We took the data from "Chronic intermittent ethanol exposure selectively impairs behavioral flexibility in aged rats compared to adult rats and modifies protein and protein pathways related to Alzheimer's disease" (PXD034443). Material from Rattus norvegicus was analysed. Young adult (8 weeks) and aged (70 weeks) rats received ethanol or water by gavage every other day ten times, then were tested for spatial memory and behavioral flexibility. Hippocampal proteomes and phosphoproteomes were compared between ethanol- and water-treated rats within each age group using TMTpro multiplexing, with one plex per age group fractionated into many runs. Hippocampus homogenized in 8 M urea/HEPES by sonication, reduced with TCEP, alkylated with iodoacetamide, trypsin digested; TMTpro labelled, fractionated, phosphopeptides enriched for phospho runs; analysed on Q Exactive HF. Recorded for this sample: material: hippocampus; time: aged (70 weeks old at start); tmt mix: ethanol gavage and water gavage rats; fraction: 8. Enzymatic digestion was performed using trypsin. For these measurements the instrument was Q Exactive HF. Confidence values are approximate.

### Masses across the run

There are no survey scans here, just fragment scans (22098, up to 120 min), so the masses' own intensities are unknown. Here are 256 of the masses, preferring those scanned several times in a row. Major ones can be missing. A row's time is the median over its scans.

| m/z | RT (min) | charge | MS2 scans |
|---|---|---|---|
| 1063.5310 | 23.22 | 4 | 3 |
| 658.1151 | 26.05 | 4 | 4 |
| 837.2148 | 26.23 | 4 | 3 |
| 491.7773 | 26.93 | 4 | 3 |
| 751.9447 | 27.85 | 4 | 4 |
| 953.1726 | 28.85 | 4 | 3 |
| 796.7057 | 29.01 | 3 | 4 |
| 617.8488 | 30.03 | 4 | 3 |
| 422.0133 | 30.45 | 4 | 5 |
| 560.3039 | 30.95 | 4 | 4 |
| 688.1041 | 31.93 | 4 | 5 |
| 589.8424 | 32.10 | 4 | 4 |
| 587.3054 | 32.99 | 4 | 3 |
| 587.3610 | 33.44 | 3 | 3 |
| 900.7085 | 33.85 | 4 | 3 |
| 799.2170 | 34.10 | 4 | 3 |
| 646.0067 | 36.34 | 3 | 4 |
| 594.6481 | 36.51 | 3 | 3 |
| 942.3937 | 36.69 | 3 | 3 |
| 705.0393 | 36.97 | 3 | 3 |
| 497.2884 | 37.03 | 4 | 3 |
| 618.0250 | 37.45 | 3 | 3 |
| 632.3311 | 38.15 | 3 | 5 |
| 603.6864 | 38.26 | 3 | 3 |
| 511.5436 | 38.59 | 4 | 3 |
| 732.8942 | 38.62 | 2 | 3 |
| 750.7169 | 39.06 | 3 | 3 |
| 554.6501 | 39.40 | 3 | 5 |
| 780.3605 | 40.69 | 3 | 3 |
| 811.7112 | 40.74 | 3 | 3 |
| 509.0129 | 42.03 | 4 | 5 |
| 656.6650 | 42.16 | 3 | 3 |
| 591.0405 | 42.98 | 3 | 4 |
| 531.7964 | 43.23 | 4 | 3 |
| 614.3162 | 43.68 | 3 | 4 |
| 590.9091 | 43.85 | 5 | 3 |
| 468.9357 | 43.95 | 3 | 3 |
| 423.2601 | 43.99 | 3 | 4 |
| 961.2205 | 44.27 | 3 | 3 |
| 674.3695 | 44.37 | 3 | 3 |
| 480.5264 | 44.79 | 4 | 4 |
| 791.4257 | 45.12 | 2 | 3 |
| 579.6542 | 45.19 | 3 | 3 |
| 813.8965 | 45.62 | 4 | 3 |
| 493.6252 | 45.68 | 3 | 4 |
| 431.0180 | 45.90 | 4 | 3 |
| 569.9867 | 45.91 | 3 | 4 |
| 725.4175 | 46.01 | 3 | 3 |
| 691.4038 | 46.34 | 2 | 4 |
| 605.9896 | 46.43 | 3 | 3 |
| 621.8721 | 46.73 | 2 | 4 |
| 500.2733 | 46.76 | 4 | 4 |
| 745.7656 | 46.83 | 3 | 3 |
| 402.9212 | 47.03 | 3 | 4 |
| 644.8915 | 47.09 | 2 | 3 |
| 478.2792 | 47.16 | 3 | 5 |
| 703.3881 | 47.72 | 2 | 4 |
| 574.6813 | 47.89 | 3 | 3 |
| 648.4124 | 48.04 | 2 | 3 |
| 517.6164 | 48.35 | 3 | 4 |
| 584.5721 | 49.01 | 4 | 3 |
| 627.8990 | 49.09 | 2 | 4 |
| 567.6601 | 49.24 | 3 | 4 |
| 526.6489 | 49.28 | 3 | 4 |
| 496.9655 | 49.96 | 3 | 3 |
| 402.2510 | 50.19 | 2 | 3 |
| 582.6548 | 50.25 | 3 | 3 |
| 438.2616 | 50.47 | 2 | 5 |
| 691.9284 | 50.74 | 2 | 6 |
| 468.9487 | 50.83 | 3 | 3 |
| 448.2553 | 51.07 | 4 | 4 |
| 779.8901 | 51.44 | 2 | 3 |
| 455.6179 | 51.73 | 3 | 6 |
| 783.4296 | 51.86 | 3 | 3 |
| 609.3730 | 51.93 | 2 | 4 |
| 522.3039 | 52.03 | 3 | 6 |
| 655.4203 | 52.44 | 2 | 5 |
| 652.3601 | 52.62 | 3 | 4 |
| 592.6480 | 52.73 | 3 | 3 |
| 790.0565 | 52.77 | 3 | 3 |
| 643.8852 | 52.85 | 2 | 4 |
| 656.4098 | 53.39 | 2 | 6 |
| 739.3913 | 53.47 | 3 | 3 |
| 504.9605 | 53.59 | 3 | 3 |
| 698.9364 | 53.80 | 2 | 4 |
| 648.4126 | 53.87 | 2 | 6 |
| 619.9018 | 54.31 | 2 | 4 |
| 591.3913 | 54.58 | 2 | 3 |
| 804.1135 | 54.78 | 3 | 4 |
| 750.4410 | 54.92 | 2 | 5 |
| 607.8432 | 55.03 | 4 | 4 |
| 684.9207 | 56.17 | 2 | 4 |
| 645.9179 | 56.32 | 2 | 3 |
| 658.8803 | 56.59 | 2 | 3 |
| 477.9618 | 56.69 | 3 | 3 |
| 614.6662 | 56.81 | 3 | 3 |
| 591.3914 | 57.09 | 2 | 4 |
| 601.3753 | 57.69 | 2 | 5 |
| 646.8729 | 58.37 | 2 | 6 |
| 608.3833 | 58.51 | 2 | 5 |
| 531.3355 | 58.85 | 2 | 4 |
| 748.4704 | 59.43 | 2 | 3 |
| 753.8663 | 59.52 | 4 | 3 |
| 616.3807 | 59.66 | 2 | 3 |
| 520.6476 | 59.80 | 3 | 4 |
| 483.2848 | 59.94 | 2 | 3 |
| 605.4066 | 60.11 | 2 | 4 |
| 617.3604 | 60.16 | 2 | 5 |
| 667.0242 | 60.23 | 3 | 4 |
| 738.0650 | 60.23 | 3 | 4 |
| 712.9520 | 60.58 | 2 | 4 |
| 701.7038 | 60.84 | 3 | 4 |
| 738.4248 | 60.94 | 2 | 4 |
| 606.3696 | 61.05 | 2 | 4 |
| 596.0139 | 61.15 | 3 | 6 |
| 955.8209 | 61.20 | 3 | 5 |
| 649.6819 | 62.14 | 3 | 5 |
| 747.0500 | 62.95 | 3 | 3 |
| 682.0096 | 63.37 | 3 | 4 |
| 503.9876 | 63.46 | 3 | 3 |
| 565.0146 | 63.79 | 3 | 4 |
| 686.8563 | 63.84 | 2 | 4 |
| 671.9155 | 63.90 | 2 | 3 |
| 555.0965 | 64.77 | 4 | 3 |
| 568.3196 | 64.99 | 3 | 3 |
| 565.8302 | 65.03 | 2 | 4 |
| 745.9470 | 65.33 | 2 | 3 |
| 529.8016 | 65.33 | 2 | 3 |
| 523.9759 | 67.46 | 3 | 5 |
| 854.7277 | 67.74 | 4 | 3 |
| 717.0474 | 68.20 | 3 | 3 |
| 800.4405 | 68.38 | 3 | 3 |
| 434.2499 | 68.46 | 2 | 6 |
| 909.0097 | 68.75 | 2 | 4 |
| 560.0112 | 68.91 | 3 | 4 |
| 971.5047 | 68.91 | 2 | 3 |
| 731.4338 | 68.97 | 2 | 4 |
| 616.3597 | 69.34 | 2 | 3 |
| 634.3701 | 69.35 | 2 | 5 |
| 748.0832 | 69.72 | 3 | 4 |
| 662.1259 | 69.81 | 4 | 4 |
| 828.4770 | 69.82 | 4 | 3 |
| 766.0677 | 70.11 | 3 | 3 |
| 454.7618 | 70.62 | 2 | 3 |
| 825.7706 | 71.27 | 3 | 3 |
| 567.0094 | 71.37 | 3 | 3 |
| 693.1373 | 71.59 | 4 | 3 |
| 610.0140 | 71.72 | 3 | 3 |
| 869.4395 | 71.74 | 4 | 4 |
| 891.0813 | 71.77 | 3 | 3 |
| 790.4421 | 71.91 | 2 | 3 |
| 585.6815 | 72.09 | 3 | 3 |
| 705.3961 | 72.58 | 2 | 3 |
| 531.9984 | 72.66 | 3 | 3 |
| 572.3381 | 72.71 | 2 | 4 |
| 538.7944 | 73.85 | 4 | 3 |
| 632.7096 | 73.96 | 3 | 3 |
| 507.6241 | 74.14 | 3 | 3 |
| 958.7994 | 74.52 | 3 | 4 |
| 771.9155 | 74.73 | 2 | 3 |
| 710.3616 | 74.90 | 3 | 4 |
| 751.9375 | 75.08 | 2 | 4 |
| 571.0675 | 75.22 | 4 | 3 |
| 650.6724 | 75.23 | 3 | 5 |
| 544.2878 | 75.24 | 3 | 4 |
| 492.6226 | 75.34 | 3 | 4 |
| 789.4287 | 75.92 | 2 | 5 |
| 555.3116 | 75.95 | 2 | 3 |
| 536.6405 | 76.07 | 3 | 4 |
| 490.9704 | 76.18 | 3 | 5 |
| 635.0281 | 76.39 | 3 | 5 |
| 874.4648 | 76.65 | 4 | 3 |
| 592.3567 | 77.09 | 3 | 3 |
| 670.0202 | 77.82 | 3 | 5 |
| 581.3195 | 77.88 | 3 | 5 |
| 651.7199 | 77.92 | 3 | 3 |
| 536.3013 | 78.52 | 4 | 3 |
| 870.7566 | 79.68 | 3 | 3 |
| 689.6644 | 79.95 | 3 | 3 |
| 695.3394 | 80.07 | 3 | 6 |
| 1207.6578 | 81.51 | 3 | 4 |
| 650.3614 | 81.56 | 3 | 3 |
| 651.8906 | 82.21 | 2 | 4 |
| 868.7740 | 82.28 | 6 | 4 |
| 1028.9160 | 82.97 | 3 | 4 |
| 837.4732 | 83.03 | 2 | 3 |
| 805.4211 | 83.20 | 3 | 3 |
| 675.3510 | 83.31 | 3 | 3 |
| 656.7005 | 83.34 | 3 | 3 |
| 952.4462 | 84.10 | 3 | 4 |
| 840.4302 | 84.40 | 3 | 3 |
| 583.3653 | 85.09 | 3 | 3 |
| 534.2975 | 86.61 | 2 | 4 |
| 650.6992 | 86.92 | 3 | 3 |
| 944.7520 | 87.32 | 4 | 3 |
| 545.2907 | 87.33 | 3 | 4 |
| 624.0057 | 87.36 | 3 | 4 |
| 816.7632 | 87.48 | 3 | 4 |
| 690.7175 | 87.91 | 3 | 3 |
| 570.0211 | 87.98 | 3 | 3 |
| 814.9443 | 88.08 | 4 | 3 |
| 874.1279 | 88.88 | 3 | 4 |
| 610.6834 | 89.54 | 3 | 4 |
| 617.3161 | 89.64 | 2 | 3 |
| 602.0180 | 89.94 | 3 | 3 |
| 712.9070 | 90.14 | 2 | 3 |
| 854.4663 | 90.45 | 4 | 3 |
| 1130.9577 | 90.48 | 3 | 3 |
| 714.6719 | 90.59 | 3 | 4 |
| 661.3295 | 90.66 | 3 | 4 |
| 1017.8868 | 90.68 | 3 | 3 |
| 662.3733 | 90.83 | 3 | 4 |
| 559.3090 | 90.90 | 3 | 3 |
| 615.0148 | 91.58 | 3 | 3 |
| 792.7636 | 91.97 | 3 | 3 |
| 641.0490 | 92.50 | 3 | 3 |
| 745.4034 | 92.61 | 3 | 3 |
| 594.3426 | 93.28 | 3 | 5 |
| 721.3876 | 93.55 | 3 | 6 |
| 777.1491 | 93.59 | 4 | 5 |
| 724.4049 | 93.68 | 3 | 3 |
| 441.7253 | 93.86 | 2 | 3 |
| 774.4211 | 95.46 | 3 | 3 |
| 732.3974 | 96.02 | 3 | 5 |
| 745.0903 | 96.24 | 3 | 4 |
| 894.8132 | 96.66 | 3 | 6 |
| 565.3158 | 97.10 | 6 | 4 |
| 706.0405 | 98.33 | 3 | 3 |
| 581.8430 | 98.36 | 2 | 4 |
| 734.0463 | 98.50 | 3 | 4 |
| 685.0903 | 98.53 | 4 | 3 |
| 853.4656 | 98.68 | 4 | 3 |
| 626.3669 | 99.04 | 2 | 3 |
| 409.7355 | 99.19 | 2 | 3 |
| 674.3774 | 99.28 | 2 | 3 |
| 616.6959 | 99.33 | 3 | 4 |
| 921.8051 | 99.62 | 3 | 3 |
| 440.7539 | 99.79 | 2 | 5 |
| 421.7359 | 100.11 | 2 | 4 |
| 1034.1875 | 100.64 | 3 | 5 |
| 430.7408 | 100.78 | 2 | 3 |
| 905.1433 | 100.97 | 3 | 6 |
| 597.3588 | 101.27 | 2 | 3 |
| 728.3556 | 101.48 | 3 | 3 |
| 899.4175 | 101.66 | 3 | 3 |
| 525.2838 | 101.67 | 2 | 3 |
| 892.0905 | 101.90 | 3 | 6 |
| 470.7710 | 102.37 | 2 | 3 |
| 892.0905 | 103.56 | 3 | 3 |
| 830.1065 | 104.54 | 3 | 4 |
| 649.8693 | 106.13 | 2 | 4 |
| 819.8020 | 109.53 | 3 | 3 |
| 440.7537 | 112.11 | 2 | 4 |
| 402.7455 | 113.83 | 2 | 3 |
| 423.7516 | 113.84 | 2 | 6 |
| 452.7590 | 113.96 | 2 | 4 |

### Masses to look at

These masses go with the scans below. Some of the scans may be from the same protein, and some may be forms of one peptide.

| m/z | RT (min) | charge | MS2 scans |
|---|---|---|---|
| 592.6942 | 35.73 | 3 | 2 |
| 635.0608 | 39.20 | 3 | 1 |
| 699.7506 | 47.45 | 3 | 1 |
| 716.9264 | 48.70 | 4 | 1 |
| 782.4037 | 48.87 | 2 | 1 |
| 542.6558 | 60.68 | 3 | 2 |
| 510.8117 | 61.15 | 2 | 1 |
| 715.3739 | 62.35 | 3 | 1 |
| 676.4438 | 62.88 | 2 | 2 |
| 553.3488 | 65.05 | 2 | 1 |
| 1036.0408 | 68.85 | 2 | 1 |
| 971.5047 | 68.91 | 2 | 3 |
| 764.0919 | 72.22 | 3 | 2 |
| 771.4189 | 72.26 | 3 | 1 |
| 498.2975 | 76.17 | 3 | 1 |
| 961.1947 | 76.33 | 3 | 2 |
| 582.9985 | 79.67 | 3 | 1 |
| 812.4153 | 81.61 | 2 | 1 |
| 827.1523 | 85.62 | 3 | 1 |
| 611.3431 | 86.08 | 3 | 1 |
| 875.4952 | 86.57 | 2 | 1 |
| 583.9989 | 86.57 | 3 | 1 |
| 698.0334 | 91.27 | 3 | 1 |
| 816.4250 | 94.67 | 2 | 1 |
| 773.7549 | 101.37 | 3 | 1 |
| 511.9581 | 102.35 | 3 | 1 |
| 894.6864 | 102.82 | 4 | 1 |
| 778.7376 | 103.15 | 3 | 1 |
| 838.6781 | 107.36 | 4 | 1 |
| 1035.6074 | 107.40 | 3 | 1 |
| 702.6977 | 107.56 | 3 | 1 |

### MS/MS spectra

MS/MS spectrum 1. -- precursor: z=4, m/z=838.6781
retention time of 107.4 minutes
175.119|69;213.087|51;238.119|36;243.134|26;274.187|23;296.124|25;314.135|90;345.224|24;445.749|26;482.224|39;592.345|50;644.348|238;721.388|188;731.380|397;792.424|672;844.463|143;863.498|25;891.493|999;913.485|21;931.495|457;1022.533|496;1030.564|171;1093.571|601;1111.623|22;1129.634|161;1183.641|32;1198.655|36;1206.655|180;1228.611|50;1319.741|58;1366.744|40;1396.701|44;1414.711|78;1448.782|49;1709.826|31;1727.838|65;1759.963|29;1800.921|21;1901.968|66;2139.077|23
Matched peaks: 175.119: y1 | 213.087: internal PD | 243.134: internal LE | 274.187: y2 | 296.124: internal TPD-H2O | 314.135: internal TPD | 345.224: y3 | 482.224: internal PDTPA | 592.345: b3 | 721.388: b4 | 792.424: b5 | 863.498: a6 | 891.493: b6 | 1022.533: b7 | 1093.571: b8 | 1206.655: b9 | 1319.741: b10 | 1414.711: y14-NH3 | 1448.782: b11 | 1727.838: y17-NH3 | 1800.921: b15-H2O | 1901.968: b16-H2O
Hits:
- (tmtpro)-MGVEAVMALLEGTPDTPAC(cam)VVSLSGN(deam)TAVR as its M+1 isotope (confidence 90%)
Protein: ATP-dependent 6-phosphofructokinase, muscle type (Pfkm, P47858)

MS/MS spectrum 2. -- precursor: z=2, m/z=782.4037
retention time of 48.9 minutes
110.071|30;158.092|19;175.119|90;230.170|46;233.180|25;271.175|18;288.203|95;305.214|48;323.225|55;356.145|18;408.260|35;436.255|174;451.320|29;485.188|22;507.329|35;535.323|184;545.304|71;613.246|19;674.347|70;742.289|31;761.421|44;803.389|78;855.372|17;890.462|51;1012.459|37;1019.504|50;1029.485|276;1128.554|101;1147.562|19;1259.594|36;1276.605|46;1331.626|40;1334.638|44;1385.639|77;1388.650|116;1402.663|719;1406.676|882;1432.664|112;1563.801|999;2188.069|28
Matched peaks: 158.092: y1-NH3 | 175.119: y1 | 271.175: y2-NH3 | 288.203: y2 | 305.214: whole tag | 356.145: internal PEE | 408.260: a1 | 436.255: b1 | 485.188: internal PEEE | 507.329: a2 | 535.323: b2 | 545.304: y4 | 613.246: internal PEEEQ | 674.347: y5 | 742.289: internal PEEEQE | 761.421: b4 | 803.389: y6 | 890.462: b5 | 1012.459: y8-NH3 | 1019.504: b6 | 1029.485: y8 | 1128.554: y9 | 1147.562: b7 | 1276.605: b8 | 1563.801: parent
Hits:
- (tmtpro)-MVPEEEQELR (confidence 99%)
Protein: Retinaldehyde-binding protein 1 (Rlbp1, A6JC48)

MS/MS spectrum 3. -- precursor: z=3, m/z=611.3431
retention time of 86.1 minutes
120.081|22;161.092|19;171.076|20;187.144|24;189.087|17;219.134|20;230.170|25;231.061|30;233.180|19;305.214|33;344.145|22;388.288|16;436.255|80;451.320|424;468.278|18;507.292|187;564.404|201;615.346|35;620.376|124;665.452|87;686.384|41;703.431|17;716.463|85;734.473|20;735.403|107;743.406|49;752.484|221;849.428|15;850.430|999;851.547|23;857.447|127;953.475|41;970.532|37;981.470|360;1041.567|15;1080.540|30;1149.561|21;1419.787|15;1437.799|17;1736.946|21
Matched peaks: 161.092: internal ST-CO | 171.076: internal ST-H2O | 189.087: internal ST | 231.061: internal DD | 305.214: whole tag | 344.145: internal LDD | 436.255: b1 | 451.320: y1 | 507.292: b2 | 564.404: y2 | 620.376: b3 | 665.452: y3 | 734.473: y4-H2O | 735.403: b4 | 752.484: y4 | 850.430: b5 | 851.547: y5 | 953.475: a6 | 981.470: b6 | 1080.540: b7 | 1149.561: b8-H2O
Hits:
- (tmtpro)-MALDDMVSTLK(tmtpro) (confidence 99%)
Protein: T-complex protein 1 subunit gamma (Cct3, Q6P502)

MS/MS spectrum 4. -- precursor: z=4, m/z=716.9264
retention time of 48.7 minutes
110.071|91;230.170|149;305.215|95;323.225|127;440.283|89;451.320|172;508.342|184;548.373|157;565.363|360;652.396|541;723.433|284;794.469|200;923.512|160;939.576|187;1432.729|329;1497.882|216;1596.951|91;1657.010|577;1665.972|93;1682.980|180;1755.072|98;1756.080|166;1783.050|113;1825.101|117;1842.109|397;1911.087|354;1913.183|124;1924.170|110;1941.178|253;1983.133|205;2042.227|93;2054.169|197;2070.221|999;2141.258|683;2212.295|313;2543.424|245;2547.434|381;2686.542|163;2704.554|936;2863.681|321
Matched peaks: 305.215: whole tag | 451.320: y1 | 508.342: y2 | 565.363: y3 | 652.396: y4 | 723.433: y5 | 794.469: y6 | 923.512: y7 | 939.576: b3 | 1657.010: b7 | 1756.080: b8 | 1825.101: b9-H2O | 1924.170: b10-H2O
Hits:
- (tmtpro)-K(tmtpro)SDGK(tmtpro)IDVSVEAASGGK(tmtpro) (confidence 99%)
Protein: Dihydrolipoyl dehydrogenase, mitochondrial (Dld, Q6P6R2)

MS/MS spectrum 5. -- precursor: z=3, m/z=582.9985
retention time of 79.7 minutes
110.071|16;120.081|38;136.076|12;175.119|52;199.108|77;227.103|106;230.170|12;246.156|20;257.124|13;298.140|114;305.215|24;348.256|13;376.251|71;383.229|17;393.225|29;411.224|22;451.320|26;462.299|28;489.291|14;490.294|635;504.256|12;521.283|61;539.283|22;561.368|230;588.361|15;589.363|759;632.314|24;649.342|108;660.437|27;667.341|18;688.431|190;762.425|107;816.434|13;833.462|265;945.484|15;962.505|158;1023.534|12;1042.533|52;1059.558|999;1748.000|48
Matched peaks: 120.081: immonium F | 175.119: y1 | 199.108: internal PE-CO | 227.103: internal PE | 246.156: y2 | 257.124: internal QQ | 298.140: internal PEA | 305.215: whole tag | 348.256: a1 | 376.251: b1 | 393.225: y3 | 411.224: internal PEAL | 462.299: a2 | 490.294: b2 | 504.256: y4-NH3 | 521.283: y4 | 539.283: internal PEALQ | 561.368: a3 | 589.363: b3 | 632.314: y5-NH3 | 649.342: y5 | 660.437: a4 | 667.341: internal PEALQQ | 688.431: b4 | 762.425: y6 | 816.434: y7-NH3 | 833.462: y7 | 945.484: y8-NH3 | 962.505: y8 | 1042.533: y9-NH3 | 1059.558: y9
Hits:
- (tmtpro)-ANVVPEALQQFAR (confidence 99%)
Protein: [F-actin]-monooxygenase MICAL1 (Mical1, D3ZBP4)

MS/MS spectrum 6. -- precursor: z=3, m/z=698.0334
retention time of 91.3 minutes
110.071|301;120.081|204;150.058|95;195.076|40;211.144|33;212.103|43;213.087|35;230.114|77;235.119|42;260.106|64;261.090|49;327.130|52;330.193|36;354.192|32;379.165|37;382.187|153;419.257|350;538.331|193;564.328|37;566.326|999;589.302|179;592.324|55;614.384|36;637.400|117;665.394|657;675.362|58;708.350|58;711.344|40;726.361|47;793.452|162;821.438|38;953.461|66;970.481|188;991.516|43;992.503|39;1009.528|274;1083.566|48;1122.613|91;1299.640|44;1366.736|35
Matched peaks: 110.071: immonium H | 120.081: immonium F | 150.058: y1 | 211.144: internal LP | 212.103: internal QT-H2O | 230.114: internal QT | 235.119: internal HP | 260.106: y2-H2O | 261.090: y2-NH3 | 379.165: y3 | 382.187: internal PFH | 419.257: b1 | 538.331: a2 | 566.326: b2 | 589.302: y5 | 592.324: internal PFHPL | 637.400: a3 | 665.394: b3 | 708.350: y6-H2O | 726.361: y6 | 793.452: b4 | 953.461: y8-NH3 | 970.481: y8 | 991.516: b6-H2O | 992.503: b6-NH3 | 1009.528: b6 | 1083.566: y9 | 1122.613: b7 | 1299.640: y11 | 1366.736: b9
Hits:
- (tmtpro)-NFVQTDLPFHPLTQM (confidence 99%)
Protein: Sortilin (Sort1, O54861)

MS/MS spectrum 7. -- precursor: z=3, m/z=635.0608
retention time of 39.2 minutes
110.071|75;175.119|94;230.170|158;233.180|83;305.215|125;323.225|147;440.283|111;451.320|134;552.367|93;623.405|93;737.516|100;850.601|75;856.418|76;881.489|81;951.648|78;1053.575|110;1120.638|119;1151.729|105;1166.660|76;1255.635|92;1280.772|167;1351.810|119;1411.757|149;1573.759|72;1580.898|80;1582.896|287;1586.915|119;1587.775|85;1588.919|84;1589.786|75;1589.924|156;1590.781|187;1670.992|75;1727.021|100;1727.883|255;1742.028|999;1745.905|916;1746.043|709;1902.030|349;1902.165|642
Matched peaks: 305.215: whole tag | 451.320: y1 | 552.367: y2 | 623.405: y3 | 737.516: b1 | 850.601: b2 | 881.489: y5 | 951.648: b3 | 1053.575: y7 | 1151.729: b5 | 1166.660: y8 | 1280.772: b6 | 1351.810: b7
Hits:
- (tmtpro)-K(tmtpro)ITAEEATK(tmtpro) (confidence 99%)
Protein: a variant or close relative of ATP-dependent 6-phosphofructokinase, muscle type (Pfkm, P47858)

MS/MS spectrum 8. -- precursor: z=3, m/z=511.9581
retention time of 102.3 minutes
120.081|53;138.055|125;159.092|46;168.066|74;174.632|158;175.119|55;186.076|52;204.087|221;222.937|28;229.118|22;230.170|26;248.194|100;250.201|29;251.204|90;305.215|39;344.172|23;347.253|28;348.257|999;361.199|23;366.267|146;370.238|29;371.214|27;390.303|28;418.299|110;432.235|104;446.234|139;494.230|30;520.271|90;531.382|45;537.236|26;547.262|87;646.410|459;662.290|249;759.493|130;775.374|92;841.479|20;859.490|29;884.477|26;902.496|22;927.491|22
Matched peaks: 159.092: immonium W | 175.119: y1 | 305.215: whole tag | 344.172: y2-NH3 | 361.199: y2 | 390.303: a1 | 418.299: b1 | 432.235: y3 | 531.382: b2 | 547.262: y4 | 646.410: b3 | 662.290: y5 | 759.493: b4 | 775.374: y6
Hits:
- (tmtpro)-ILDLIDDAWR (confidence 99%)
Protein: Anaphase-promoting complex subunit 13 (Anapc13, A6I2H8)

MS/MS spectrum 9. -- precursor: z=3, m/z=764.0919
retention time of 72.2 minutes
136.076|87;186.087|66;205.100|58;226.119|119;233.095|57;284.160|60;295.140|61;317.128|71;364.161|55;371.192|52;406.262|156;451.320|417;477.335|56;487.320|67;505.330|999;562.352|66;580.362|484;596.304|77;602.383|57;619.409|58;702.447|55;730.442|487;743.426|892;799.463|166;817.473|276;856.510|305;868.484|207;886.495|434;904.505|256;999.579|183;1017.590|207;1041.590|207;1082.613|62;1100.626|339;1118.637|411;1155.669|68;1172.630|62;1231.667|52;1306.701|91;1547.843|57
Matched peaks: 136.076: immonium Y | 186.087: internal GQ | 205.100: internal TM-CO | 226.119: internal PQ | 233.095: internal TM | 317.128: internal MGQ | 406.262: b1 | 451.320: y1 | 477.335: a2 | 487.320: b2-H2O | 505.330: b2 | 562.352: y2-H2O | 580.362: y2 | 602.383: b3 | 702.447: a4 | 730.442: b4 | 743.426: y3 | 799.463: b5-H2O | 817.473: b5 | 856.510: y4 | 886.495: b6-H2O | 904.505: b6 | 999.579: b7-H2O | 1017.590: b7 | 1041.590: y6 | 1100.626: b8-H2O | 1118.637: b8 | 1172.630: y7 | 1231.667: b9-H2O | 1306.701: b10 | 1547.843: b12
Hits:
- (tmtpro)-TVPQSSLTMGQLYEK(tmtpro) (confidence 99%)
Protein: Gamma-aminobutyric acid receptor-associated protein-like 2 (Gabarapl2, P60522)

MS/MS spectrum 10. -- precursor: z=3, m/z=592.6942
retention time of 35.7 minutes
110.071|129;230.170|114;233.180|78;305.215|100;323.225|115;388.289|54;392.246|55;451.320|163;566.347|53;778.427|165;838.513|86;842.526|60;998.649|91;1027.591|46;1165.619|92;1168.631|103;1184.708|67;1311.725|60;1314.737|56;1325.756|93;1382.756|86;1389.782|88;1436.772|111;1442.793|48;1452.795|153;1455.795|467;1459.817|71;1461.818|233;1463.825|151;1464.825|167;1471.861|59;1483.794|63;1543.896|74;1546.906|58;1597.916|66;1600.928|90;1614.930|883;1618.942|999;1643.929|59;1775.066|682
Matched peaks: 305.215: whole tag | 392.246: b1 | 451.320: y1 | 566.347: y2 | 778.427: b5 | 998.649: y3 | 1184.708: y5 | 1325.756: b7
Hits:
- (tmtpro)-SSLADK(tmtpro)DK(tmtpro) (confidence 90%)
Protein: Syntabulin (Sybu, A0A8I6A508)

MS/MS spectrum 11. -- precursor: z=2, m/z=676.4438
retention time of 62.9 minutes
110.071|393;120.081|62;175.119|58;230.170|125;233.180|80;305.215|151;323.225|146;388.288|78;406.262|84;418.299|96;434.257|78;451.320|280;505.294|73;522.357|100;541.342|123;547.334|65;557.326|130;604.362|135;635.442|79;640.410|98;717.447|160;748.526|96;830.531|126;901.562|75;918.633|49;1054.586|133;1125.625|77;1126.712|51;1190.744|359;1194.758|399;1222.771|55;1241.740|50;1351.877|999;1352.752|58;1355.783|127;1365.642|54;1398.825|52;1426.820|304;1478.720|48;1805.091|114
Matched peaks: 305.215: whole tag | 406.262: a1 | 434.257: b1 | 451.320: y1 | 505.294: b2 | 522.357: y2 | 604.362: b3 | 635.442: y3 | 717.447: b4 | 748.526: y4 | 830.531: b5 | 901.562: b6 | 918.633: y6 | 1351.877: parent
Hits:
- (tmtpro)-EAVLLAK(tmtpro) (confidence 99%)
Protein: NIMA-related kinase 3 (Nek3, D3ZTD6)

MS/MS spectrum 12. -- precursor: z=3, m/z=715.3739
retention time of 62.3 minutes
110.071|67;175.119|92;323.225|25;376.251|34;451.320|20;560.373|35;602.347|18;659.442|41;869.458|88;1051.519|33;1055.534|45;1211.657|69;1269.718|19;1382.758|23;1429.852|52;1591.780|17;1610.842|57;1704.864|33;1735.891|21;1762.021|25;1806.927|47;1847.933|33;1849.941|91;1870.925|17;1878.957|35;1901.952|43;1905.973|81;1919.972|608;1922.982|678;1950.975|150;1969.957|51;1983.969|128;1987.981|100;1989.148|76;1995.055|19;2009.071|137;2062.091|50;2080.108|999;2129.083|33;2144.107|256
Matched peaks: 175.119: y1 | 376.251: b1 | 560.373: b3 | 659.442: b4 | 869.458: y9-CH4SO | 1211.657: b10 | 1591.780: y17-CH4SO | 1704.864: y18-CH4SO | 1735.891: b16-CH4SO | 1806.927: b17-CH4SO | 1870.925: b17 | 2144.107: parent
Hits:
- (tmtpro)-AIAVLTSGGDAQGM(ox)NAAVR with a sodium ion in place of a proton (+21.982 Da); the site is not settled (confidence 40%)
Protein: a variant or close relative of ATP-dependent 6-phosphofructokinase, muscle type (Pfkm, P47858), if the peptide is right

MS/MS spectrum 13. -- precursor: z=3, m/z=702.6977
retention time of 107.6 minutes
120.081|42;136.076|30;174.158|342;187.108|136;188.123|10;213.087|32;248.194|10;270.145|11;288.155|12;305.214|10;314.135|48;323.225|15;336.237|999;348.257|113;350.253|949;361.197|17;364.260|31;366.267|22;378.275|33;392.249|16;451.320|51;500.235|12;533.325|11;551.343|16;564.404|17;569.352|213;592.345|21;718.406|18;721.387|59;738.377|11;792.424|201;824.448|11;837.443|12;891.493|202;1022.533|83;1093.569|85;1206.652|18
Matched peaks: 187.108: y2 | 270.145: y3-H2O | 288.155: y3 | 305.214: whole tag | 314.135: internal TPD | 500.235: y5 | 592.345: b3 | 721.387: b4 | 792.424: b5 | 891.493: b6 | 1022.533: b7 | 1093.569: b8 | 1206.652: b9
Hits:
- (tmtpro)-MGVEAVMALLEGTPDTPA (confidence 99%)
Protein: ATP-dependent 6-phosphofructokinase, muscle type (Pfkm, P47858)

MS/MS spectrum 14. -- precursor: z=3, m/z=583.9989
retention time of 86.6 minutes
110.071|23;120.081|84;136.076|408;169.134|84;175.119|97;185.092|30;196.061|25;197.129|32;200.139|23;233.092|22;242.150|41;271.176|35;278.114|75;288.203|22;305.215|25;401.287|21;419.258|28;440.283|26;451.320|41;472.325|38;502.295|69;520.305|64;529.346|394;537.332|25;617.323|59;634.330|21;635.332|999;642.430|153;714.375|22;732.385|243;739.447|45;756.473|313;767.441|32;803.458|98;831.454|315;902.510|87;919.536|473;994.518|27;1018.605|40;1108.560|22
Matched peaks: 136.076: immonium Y | 169.134: internal PV-CO | 175.119: y1 | 197.129: internal PV | 242.150: internal IGA | 271.176: y2-NH3 | 278.114: internal YN | 288.203: y2 | 305.215: whole tag | 401.287: y3 | 419.258: b2 | 472.325: y4 | 502.295: b3-H2O | 520.305: b3 | 529.346: y5 | 617.323: b4-H2O | 635.332: b4 | 642.430: y6 | 714.375: b5-H2O | 732.385: b5 | 739.447: y7-NH3 | 756.473: y7 | 803.458: a6 | 831.454: b6 | 902.510: y8-NH3 | 919.536: y8 | 994.518: b7 | 1018.605: y9 | 1108.560: b8
Hits:
- (tmtpro)-GGTDPVYNIGALLR (confidence 99%)
Protein: Syntabulin (Sybu, A0A8I6A508)

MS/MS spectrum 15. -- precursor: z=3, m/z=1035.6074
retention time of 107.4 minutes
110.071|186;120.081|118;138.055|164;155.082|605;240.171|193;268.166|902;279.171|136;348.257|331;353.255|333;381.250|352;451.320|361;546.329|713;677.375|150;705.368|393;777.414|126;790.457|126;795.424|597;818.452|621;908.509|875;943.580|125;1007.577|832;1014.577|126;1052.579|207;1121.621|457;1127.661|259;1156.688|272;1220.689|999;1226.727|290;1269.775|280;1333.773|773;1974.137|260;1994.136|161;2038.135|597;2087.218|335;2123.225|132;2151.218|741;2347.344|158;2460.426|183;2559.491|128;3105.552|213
Matched peaks: none made
Hits: not identified

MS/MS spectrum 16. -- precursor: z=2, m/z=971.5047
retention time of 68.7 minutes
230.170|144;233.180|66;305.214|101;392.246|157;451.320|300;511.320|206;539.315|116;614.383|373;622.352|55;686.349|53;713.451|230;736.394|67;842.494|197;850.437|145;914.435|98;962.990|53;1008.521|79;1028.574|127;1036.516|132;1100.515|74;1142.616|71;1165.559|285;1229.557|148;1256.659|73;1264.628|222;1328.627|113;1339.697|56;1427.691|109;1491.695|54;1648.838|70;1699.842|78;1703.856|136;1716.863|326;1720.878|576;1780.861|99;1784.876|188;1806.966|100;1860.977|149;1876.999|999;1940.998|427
Matched peaks: 305.214: whole tag | 392.246: b1 | 451.320: y1 | 511.320: a2 | 539.315: b2 | 614.383: y2 | 622.352: b3-CH4SO | 686.349: b3 | 713.451: y3 | 736.394: b4-CH4SO | 842.494: y4 | 850.437: b5-CH4SO | 914.435: b5 | 962.990: parent-NH3²⁺ | 1028.574: y5 | 1036.516: b6-CH4SO | 1100.515: b6 | 1142.616: y6 | 1165.559: b7-CH4SO | 1229.557: b7 | 1256.659: y7 | 1264.628: b8-CH4SO | 1328.627: b8 | 1339.697: y8-CH4SO | 1427.691: b9-CH4SO | 1491.695: b9
Hits:
- (tmtpro)-SFM(ox)NNWEVYK(tmtpro) (confidence 99%)
Protein: ATP-dependent 6-phosphofructokinase, muscle type (Pfkm, P47858)

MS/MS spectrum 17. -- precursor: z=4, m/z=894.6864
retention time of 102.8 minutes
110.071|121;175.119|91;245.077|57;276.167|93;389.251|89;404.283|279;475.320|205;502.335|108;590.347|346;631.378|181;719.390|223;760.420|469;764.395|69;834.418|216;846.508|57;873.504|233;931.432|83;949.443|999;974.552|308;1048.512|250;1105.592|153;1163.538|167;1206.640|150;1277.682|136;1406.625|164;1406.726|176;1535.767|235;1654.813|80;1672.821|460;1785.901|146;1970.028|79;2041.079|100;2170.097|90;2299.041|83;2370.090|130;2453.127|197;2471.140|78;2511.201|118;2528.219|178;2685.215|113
Matched peaks: 110.071: immonium H | 175.119: y1 | 245.077: internal DE | 276.167: y2 | 389.251: y3 | 404.283: b1 | 475.320: b2 | 502.335: y4 | 590.347: b3 | 631.378: y5 | 719.390: b4 | 760.420: y6 | 834.418: b5 | 873.504: y7 | 931.432: b6-H2O | 949.443: b6 | 974.552: y8 | 1048.512: b7 | 1105.592: y9 | 1163.538: b8 | 1206.640: y10 | 1277.682: y11 | 1406.625: b10 | 1406.726: y12 | 1535.767: y13 | 1654.813: y14-H2O | 1672.821: y14 | 1785.901: y15 | 1970.028: y17 | 2041.079: y18 | 2170.097: y19 | 2299.041: b18 | 2370.090: b19 | 2453.127: b20-H2O | 2471.140: b20 | 2511.201: y22-NH3 | 2528.219: y22 | 2685.215: b22-H2O
Hits:
- (tmtpro)-VADEDDVDNEEAALLHEEATMTIEELLTR (confidence 99%)
Protein: Protein phosphatase 1G (Ppm1g, F1LNI5)

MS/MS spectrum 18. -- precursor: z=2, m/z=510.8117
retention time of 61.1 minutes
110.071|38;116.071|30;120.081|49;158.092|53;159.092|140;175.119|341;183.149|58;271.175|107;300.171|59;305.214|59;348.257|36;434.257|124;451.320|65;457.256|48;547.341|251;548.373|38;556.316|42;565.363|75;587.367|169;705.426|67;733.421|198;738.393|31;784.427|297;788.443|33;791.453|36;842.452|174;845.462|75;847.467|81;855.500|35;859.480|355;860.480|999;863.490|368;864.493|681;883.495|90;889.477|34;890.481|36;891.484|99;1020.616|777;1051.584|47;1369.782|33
Matched peaks: none made
Hits: no reliable match

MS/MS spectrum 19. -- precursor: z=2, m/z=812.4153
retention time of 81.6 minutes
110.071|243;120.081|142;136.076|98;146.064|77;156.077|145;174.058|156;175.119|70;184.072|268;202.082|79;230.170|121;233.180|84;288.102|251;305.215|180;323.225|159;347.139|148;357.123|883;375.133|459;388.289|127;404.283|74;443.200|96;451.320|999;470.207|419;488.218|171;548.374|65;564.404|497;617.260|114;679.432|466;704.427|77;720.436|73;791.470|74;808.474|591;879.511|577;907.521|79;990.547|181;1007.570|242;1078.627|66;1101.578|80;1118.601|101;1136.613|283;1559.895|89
Matched peaks: 146.064: a1 | 174.058: b1 | 184.072: internal NS-H2O | 202.082: internal NS | 288.102: b2 | 305.215: whole tag | 347.139: a3 | 357.123: b3-H2O | 375.133: b3 | 451.320: y1 | 470.207: b4-H2O | 488.218: b4 | 564.404: y2 | 617.260: b5 | 679.432: y3 | 808.474: y4 | 879.511: y5 | 990.547: y6-NH3 | 1007.570: y6 | 1118.601: y7-H2O | 1136.613: y7
Hits:
- (ac)-MNSLEQAEDLK(tmtpro) (confidence 99%)
Protein: Nuclear envelope phosphatase-regulatory subunit 1 (RGD1308816_predicted, A6KDA6)

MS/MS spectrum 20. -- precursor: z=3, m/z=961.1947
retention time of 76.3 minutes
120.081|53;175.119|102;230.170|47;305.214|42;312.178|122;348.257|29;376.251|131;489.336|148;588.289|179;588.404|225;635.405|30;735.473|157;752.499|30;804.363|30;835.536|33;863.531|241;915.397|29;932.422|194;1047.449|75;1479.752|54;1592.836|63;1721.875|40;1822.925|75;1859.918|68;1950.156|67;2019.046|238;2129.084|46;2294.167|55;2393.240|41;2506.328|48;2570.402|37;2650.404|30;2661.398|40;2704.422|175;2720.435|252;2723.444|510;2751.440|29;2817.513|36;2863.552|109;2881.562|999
Matched peaks: 120.081: immonium F | 175.119: y1 | 305.214: whole tag | 312.178: y2 | 348.257: a1 | 376.251: b1 | 489.336: b2 | 588.289: y4 | 588.404: b3 | 735.473: b4 | 804.363: y6 | 835.536: a5 | 863.531: b5 | 915.397: y7-NH3 | 932.422: y7 | 1047.449: y8 | 1479.752: y9 | 1592.836: y10 | 1721.875: y11 | 1822.925: y12 | 1950.156: b12 | 2019.046: y14 | 2129.084: y15-H2O | 2294.167: y16 | 2393.240: y17 | 2506.328: y18 | 2570.402: b17 | 2881.562: parent
Hits:
- (tmtpro)-ALVFQPVTELK(tmtpro)DQTDFEHR (confidence 99%)
Protein: ATP-dependent 6-phosphofructokinase, muscle type (Pfkm, P47858)

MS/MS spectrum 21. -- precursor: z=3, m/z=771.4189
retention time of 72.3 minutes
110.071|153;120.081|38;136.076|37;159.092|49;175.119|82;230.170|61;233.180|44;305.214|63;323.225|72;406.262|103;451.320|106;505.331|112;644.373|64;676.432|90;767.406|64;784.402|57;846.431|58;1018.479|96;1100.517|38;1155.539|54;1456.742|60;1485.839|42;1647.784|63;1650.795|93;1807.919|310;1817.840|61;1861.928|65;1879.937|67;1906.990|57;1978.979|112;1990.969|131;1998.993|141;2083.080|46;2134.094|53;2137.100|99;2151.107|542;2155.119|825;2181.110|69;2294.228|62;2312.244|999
Matched peaks: none made
Hits: no reliable match

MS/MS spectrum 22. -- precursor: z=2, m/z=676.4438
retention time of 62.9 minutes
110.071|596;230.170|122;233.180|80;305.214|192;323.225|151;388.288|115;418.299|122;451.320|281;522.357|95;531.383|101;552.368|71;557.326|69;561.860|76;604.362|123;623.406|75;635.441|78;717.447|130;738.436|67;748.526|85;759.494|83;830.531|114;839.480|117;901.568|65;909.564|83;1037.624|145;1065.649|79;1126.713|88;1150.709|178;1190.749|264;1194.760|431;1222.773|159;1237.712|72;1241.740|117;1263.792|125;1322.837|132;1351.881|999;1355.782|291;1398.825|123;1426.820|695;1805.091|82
Matched peaks: 305.214: whole tag | 418.299: b1 | 451.320: y1 | 522.357: y2 | 531.383: b2 | 635.441: y3 | 717.447: b4 | 830.531: b5 | 901.568: b6 | 1351.881: parent
Hits:
- (tmtpro)-LLADLAK(tmtpro) (confidence 55%)
- (tmtpro)-LIGELAK(tmtpro) (confidence 10%)
Another sequence also explains some of the peaks.

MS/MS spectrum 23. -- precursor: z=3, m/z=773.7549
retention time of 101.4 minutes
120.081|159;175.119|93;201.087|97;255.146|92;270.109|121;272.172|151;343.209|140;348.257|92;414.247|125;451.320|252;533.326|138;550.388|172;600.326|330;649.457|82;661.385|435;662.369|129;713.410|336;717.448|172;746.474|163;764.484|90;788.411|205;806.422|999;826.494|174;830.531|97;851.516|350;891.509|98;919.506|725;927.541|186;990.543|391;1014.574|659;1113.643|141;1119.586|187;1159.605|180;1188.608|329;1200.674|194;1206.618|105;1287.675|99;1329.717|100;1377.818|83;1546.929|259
Matched peaks: 175.119: y1 | 201.087: internal AE | 255.146: y2-NH3 | 272.172: y2 | 343.209: y3 | 414.247: y4 | 600.326: y5 | 662.369: b3 | 713.410: y6 | 788.411: b5-H2O | 806.422: b5 | 826.494: y7 | 891.509: a6 | 919.506: b6 | 927.541: y8 | 990.543: b7 | 1014.574: y9 | 1113.643: y10 | 1119.586: b8 | 1188.608: b9-H2O | 1200.674: y11 | 1206.618: b9 | 1287.675: b10-H2O | 1329.717: y12
Hits:
- (tmtpro)-ELDSGLAESVSTLIWAAPR (confidence 99%)
Protein: IST1 homolog (Ist1, Q568Z6)

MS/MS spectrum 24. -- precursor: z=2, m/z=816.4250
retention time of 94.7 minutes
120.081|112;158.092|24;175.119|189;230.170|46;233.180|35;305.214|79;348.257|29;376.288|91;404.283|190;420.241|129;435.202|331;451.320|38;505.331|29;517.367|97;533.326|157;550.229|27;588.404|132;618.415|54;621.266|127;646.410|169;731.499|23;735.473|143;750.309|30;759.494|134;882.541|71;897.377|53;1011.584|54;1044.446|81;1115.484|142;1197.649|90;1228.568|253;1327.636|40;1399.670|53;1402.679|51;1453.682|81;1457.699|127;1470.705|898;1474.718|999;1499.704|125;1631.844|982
Matched peaks: 120.081: immonium F | 158.092: y1-NH3 | 175.119: y1 | 305.214: whole tag | 376.288: a1 | 404.283: b1 | 435.202: y3 | 517.367: b2 | 550.229: y4 | 588.404: b3 | 621.266: y5 | 735.473: b4 | 750.309: y6 | 882.541: b5 | 897.377: y7 | 1011.584: b6 | 1044.446: y8 | 1115.484: y9 | 1197.649: b8 | 1228.568: y10 | 1631.844: parent
Hits:
- (tmtpro)-VLAFFEADMER (confidence 99%)
Protein: KIF-binding protein (Kifbp, Q4G074)

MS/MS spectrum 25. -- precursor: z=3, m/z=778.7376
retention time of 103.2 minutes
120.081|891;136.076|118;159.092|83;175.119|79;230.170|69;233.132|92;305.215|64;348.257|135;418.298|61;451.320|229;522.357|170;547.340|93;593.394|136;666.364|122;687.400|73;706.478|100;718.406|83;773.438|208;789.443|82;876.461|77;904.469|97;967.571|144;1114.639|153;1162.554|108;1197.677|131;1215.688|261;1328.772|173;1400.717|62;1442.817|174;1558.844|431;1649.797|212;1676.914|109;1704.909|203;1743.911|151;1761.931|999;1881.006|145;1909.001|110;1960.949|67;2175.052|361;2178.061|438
Matched peaks: 120.081: immonium F | 305.215: whole tag | 967.571: b3 | 1114.639: b4 | 1197.677: b5-H2O | 1215.688: b5 | 1328.772: b6 | 1442.817: b7 | 1676.914: a9 | 1704.909: b9 | 1743.911: b10-H2O | 1761.931: b10 | 1881.006: a11 | 1909.001: b11
Hits:
- (tmtpro)-DK(tmtpro)DFTLNDFGFM(ox)IF (confidence 99%)
Protein: Hydroxymethylglutaryl-CoA synthase, cytoplasmic (Hmgcs1, P17425)

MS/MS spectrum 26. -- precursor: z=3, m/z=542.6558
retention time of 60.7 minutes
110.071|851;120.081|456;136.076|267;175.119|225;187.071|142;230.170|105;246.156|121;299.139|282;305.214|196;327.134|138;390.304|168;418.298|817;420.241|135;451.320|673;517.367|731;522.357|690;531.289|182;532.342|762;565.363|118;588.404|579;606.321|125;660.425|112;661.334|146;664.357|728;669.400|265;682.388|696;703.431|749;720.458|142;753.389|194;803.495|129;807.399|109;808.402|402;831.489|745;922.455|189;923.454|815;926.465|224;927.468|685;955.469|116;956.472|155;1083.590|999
Matched peaks: 305.214: whole tag | 390.304: a1 | 418.298: b1 | 451.320: y1 | 517.367: b2 | 522.357: y2 | 588.404: b3 | 682.388: y3 | 703.431: b4 | 803.495: a5 | 831.489: b5
Hits:
- (tmtpro)-IVADQLC(cam)AK(tmtpro) (confidence 99%)
Protein: IST1 homolog (Ist1, Q568Z6)

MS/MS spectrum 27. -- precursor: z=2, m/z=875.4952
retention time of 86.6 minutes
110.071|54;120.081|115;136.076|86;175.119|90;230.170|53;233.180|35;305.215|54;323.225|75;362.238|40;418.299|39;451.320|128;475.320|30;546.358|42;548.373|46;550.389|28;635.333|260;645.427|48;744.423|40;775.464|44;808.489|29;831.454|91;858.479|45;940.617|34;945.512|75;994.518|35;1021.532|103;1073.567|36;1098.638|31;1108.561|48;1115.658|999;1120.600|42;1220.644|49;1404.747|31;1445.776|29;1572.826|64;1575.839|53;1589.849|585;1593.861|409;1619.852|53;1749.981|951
Same neutral mass as scan 14, at another charge and at about the same time. The peaks in common include that scan's b4, b6, b7, b8 and y1.
Matched peaks: 136.076: immonium Y | 175.119: y1 | 305.215: whole tag | 362.238: b1 | 635.333: b4 | 831.454: b6 | 994.518: b7 | 1098.638: y10-NH3 | 1108.561: b8 | 1115.658: y10 | 1749.981: parent
Hits:
- (tmtpro)-GGTDPVYNIGALLR (confidence 90%)
Protein: Syntabulin (Sybu, A0A8I6A508)

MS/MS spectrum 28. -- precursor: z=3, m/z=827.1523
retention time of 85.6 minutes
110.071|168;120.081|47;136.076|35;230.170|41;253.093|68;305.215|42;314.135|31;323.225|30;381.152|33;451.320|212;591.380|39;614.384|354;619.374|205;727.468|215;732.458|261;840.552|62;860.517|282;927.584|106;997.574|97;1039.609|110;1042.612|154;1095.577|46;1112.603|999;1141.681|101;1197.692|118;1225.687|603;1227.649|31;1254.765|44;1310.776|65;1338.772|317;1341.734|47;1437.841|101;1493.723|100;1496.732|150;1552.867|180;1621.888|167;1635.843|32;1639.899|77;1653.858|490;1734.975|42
Matched peaks: 110.071: immonium H | 136.076: immonium Y | 253.093: internal HD | 305.215: whole tag | 381.152: internal QHD | 451.320: y1 | 591.380: a3 | 614.384: y2 | 619.374: b3 | 727.468: y3 | 732.458: b4 | 840.552: y4 | 860.517: b5 | 927.584: y5 | 997.574: b6 | 1042.612: y6 | 1095.577: b7-NH3 | 1112.603: b7 | 1141.681: y7 | 1197.692: a8 | 1225.687: b8 | 1254.765: y8 | 1310.776: a9 | 1338.772: b9 | 1437.841: b10 | 1552.867: b11 | 1621.888: b12-H2O | 1639.899: b12 | 1734.975: b13-H2O
Hits:
- (tmtpro)-TNVIQHDLLVDSLIYK(tmtpro) (confidence 99%)
Protein: TBC1 domain family, member 19 (Tbc1d19, A6IJF4)

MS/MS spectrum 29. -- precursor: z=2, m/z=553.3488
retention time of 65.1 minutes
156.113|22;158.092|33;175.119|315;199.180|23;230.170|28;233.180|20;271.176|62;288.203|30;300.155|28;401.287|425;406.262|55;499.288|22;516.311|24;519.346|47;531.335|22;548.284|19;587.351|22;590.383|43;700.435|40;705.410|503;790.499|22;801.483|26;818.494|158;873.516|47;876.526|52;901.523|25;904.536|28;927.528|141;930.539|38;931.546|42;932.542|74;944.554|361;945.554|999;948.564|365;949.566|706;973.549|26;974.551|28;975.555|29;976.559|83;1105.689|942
Matched peaks: 158.092: y1-NH3 | 175.119: y1 | 271.176: y2-NH3 | 288.203: y2 | 300.155: internal IAD | 401.287: y3 | 406.262: b1 | 499.288: y4-NH3 | 516.311: y4 | 519.346: b2 | 587.351: y5 | 590.383: b3 | 700.435: y6 | 705.410: b4 | 790.499: a5 | 818.494: b5 | 1105.689: parent
Hits:
- (tmtpro)-TIADIIR (confidence 95%)
- (tmtpro)-TLADLIR (confidence 5%)
I/L variants: identical fragment masses.
Protein: T-complex protein 1 subunit gamma (Cct3, Q6P502) (or a close relative)

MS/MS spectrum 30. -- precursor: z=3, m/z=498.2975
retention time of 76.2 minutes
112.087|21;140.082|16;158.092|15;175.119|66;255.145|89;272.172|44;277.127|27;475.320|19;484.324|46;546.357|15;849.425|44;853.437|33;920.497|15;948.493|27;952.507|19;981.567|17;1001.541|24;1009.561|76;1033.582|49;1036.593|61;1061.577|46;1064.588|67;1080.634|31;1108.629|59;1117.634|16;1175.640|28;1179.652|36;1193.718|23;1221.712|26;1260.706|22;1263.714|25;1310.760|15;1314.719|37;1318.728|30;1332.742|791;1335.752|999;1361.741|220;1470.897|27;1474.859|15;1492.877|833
Matched peaks: 112.087: immonium R-NH3 | 158.092: y1-NH3 | 175.119: y1 | 255.145: y2-NH3 | 272.172: y2 | 475.320: b2 | 484.324: y4 | 546.357: b3 | 981.567: a7 | 1001.541: y9-NH3 | 1009.561: b7 | 1080.634: a8 | 1108.629: b8 | 1117.634: y10 | 1193.718: a9 | 1221.712: b9 | 1492.877: parent
Hits:
- (tmtpro)-AVAQALEVIPR with a sodium ion in place of a proton (+21.982 Da) (unlocalised) (confidence 40%)
Protein: T-complex protein 1 subunit gamma (Cct3, Q6P502), if the peptide is right

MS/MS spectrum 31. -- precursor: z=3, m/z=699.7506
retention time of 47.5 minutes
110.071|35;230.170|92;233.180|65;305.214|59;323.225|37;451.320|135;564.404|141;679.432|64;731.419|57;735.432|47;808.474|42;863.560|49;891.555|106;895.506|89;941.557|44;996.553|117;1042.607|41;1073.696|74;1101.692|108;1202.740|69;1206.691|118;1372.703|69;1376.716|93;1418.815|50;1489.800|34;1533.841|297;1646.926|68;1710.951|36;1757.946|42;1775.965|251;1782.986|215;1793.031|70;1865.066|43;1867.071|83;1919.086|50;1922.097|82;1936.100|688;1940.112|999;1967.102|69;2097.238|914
Matched peaks: 305.214: whole tag | 451.320: y1 | 564.404: y2 | 679.432: y3 | 808.474: y4 | 863.560: a3 | 891.555: b3 | 895.506: y5 | 996.553: y6 | 1073.696: a5 | 1101.692: b5 | 1202.740: b6 | 1206.691: y8 | 1418.815: b8 | 1533.841: b9 | 1646.926: b10 | 2097.238: parent
Hits:
- (tmtpro)-N(-nh3)GK(tmtpro)PITSEDIK(tmtpro) (confidence 75%)
Protein: ATP-dependent 6-phosphofructokinase, muscle type (Pfkm, P47858), if the peptide is right

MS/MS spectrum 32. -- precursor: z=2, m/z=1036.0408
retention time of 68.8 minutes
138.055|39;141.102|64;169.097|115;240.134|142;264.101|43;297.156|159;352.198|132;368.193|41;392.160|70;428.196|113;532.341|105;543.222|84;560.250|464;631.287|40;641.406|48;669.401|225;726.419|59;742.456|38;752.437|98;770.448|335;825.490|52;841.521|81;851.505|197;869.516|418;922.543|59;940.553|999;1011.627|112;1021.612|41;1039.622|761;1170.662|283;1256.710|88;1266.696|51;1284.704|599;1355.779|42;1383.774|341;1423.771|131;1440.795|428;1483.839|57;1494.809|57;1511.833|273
Matched peaks: 141.102: internal AP-CO | 169.097: internal AP | 240.134: internal APA | 264.101: y2 | 297.156: internal GAPA | 352.198: internal LHT | 392.160: y4 | 428.196: internal PAAGM | 532.341: b3 | 543.222: y6-NH3 | 560.250: y6 | 631.287: y7 | 641.406: a4 | 669.401: b4 | 742.456: a5 | 752.437: b5-H2O | 770.448: b5 | 841.521: a6 | 851.505: b6-H2O | 869.516: b6 | 922.543: b7-H2O | 940.553: b7 | 1011.627: a8 | 1021.612: b8-H2O | 1039.622: b8 | 1170.662: b9 | 1256.710: a10 | 1266.696: b10-H2O | 1284.704: b10 | 1355.779: a11 | 1383.774: b11 | 1423.771: b12-NH3 | 1440.795: b12 | 1483.839: a13 | 1494.809: b13-NH3 | 1511.833: b13
Hits:
- (tmtpro)-GGLHTVAVMNVGAPAAGMN (confidence 99%)
Protein: ATP-dependent 6-phosphofructokinase, muscle type (Pfkm, P47858)

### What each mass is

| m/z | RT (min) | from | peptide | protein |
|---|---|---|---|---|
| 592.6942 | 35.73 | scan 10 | (tmtpro)-SSLADK(tmtpro)DK(tmtpro) | Sybu |
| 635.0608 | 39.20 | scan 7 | (tmtpro)-K(tmtpro)ITAEEATK(tmtpro) | a variant or close relative of Pfkm |
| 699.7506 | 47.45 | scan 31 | (tmtpro)-N(-nh3)GK(tmtpro)PITSEDIK(tmtpro) (uncertain) | Pfkm, if the peptide is right |
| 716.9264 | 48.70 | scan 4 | (tmtpro)-K(tmtpro)SDGK(tmtpro)IDVSVEAASGGK(tmtpro) | Dld |
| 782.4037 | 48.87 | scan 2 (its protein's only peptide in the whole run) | (tmtpro)-MVPEEEQELR | Rlbp1 (rests on one peptide) |
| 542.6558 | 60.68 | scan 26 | (tmtpro)-IVADQLC(cam)AK(tmtpro) | Ist1 |
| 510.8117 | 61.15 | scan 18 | unlabelled | - |
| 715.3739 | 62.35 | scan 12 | (tmtpro)-AIAVLTSGGDAQGM(ox)NAAVR with a sodium ion in place of a proton (+21.982 Da) (unlocalised) (only a guess) | a variant or close relative of Pfkm, if the peptide is right |
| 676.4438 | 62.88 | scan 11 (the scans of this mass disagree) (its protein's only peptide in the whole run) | (tmtpro)-EAVLLAK(tmtpro) | Nek3 (rests on one peptide) |
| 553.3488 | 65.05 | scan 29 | (tmtpro)-TIADIIR | Cct3 (or a close relative) |
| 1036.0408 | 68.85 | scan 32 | (tmtpro)-GGLHTVAVMNVGAPAAGMN | Pfkm |
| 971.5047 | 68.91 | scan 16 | (tmtpro)-SFM(ox)NNWEVYK(tmtpro) | Pfkm |
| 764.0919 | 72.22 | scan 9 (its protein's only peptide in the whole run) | (tmtpro)-TVPQSSLTMGQLYEK(tmtpro) | Gabarapl2 (rests on one peptide) |
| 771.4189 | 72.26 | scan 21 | unlabelled | - |
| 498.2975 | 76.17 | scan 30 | (tmtpro)-AVAQALEVIPR + a sodium ion in place of a proton (+21.982 Da) (site open) (only a guess) | Cct3, if the peptide is right |
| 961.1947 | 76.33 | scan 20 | (tmtpro)-ALVFQPVTELK(tmtpro)DQTDFEHR | Pfkm |
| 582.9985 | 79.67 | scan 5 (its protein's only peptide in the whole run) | (tmtpro)-ANVVPEALQQFAR | Mical1 (rests on one peptide) |
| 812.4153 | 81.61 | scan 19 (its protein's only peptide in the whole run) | (ac)-MNSLEQAEDLK(tmtpro) | Nuclear envelope phosphatase-regulatory subunit 1 (A6KDA6) (rests on one peptide) |
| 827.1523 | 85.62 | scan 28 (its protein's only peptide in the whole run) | (tmtpro)-TNVIQHDLLVDSLIYK(tmtpro) | Tbc1d19 (rests on one peptide) |
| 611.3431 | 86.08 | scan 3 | (tmtpro)-MALDDMVSTLK(tmtpro) | Cct3 |
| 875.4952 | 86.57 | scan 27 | (tmtpro)-GGTDPVYNIGALLR | Sybu |
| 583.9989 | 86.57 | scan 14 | (tmtpro)-GGTDPVYNIGALLR | Sybu |
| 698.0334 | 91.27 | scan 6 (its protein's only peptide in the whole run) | (tmtpro)-NFVQTDLPFHPLTQM | Sort1 (rests on one peptide) |
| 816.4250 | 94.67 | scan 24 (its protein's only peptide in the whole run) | (tmtpro)-VLAFFEADMER | Kifbp (rests on one peptide) |
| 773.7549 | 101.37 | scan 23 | (tmtpro)-ELDSGLAESVSTLIWAAPR | Ist1 |
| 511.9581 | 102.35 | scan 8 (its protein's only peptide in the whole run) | (tmtpro)-ILDLIDDAWR | Anapc13 (rests on one peptide) |
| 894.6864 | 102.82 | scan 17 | (tmtpro)-VADEDDVDNEEAALLHEEATMTIEELLTR | Ppm1g |
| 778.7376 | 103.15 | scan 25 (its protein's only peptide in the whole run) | (tmtpro)-DK(tmtpro)DFTLNDFGFM(ox)IF | Hmgcs1 (rests on one peptide) |
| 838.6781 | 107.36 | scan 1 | (tmtpro)-MGVEAVMALLEGTPDTPAC(cam)VVSLSGN(deam)TAVR as its M+1 isotope | Pfkm |
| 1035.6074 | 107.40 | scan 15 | unlabelled | - |
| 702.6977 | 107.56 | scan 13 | (tmtpro)-MGVEAVMALLEGTPDTPA | Pfkm |

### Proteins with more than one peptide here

- Scans 1, 7, 13, 16, 20 and 32: 6 peptides of ATP-dependent 6-phosphofructokinase, muscle type (Pfkm, P47858) or of its close relatives. Scans 12 and 31 may belong here too.
- Scans 3 and 29: 2 peptides of T-complex protein 1 subunit gamma (Cct3, Q6P502). These scans cover residues 32-38 and 128-138 of its 545 residues. 1 of the peptides could also come from a close relative. Scan 30 may belong here too.
- Scans 10, 14 and 27: 2 peptides of Syntabulin (Sybu, A0A8I6A508). These scans cover residues 473-480 and 756-769 of its 788 residues.
- Scans 23 and 26: 2 peptides of IST1 homolog (Ist1, Q568Z6). These scans cover residues 91-109 and 119-127 of its 366 residues.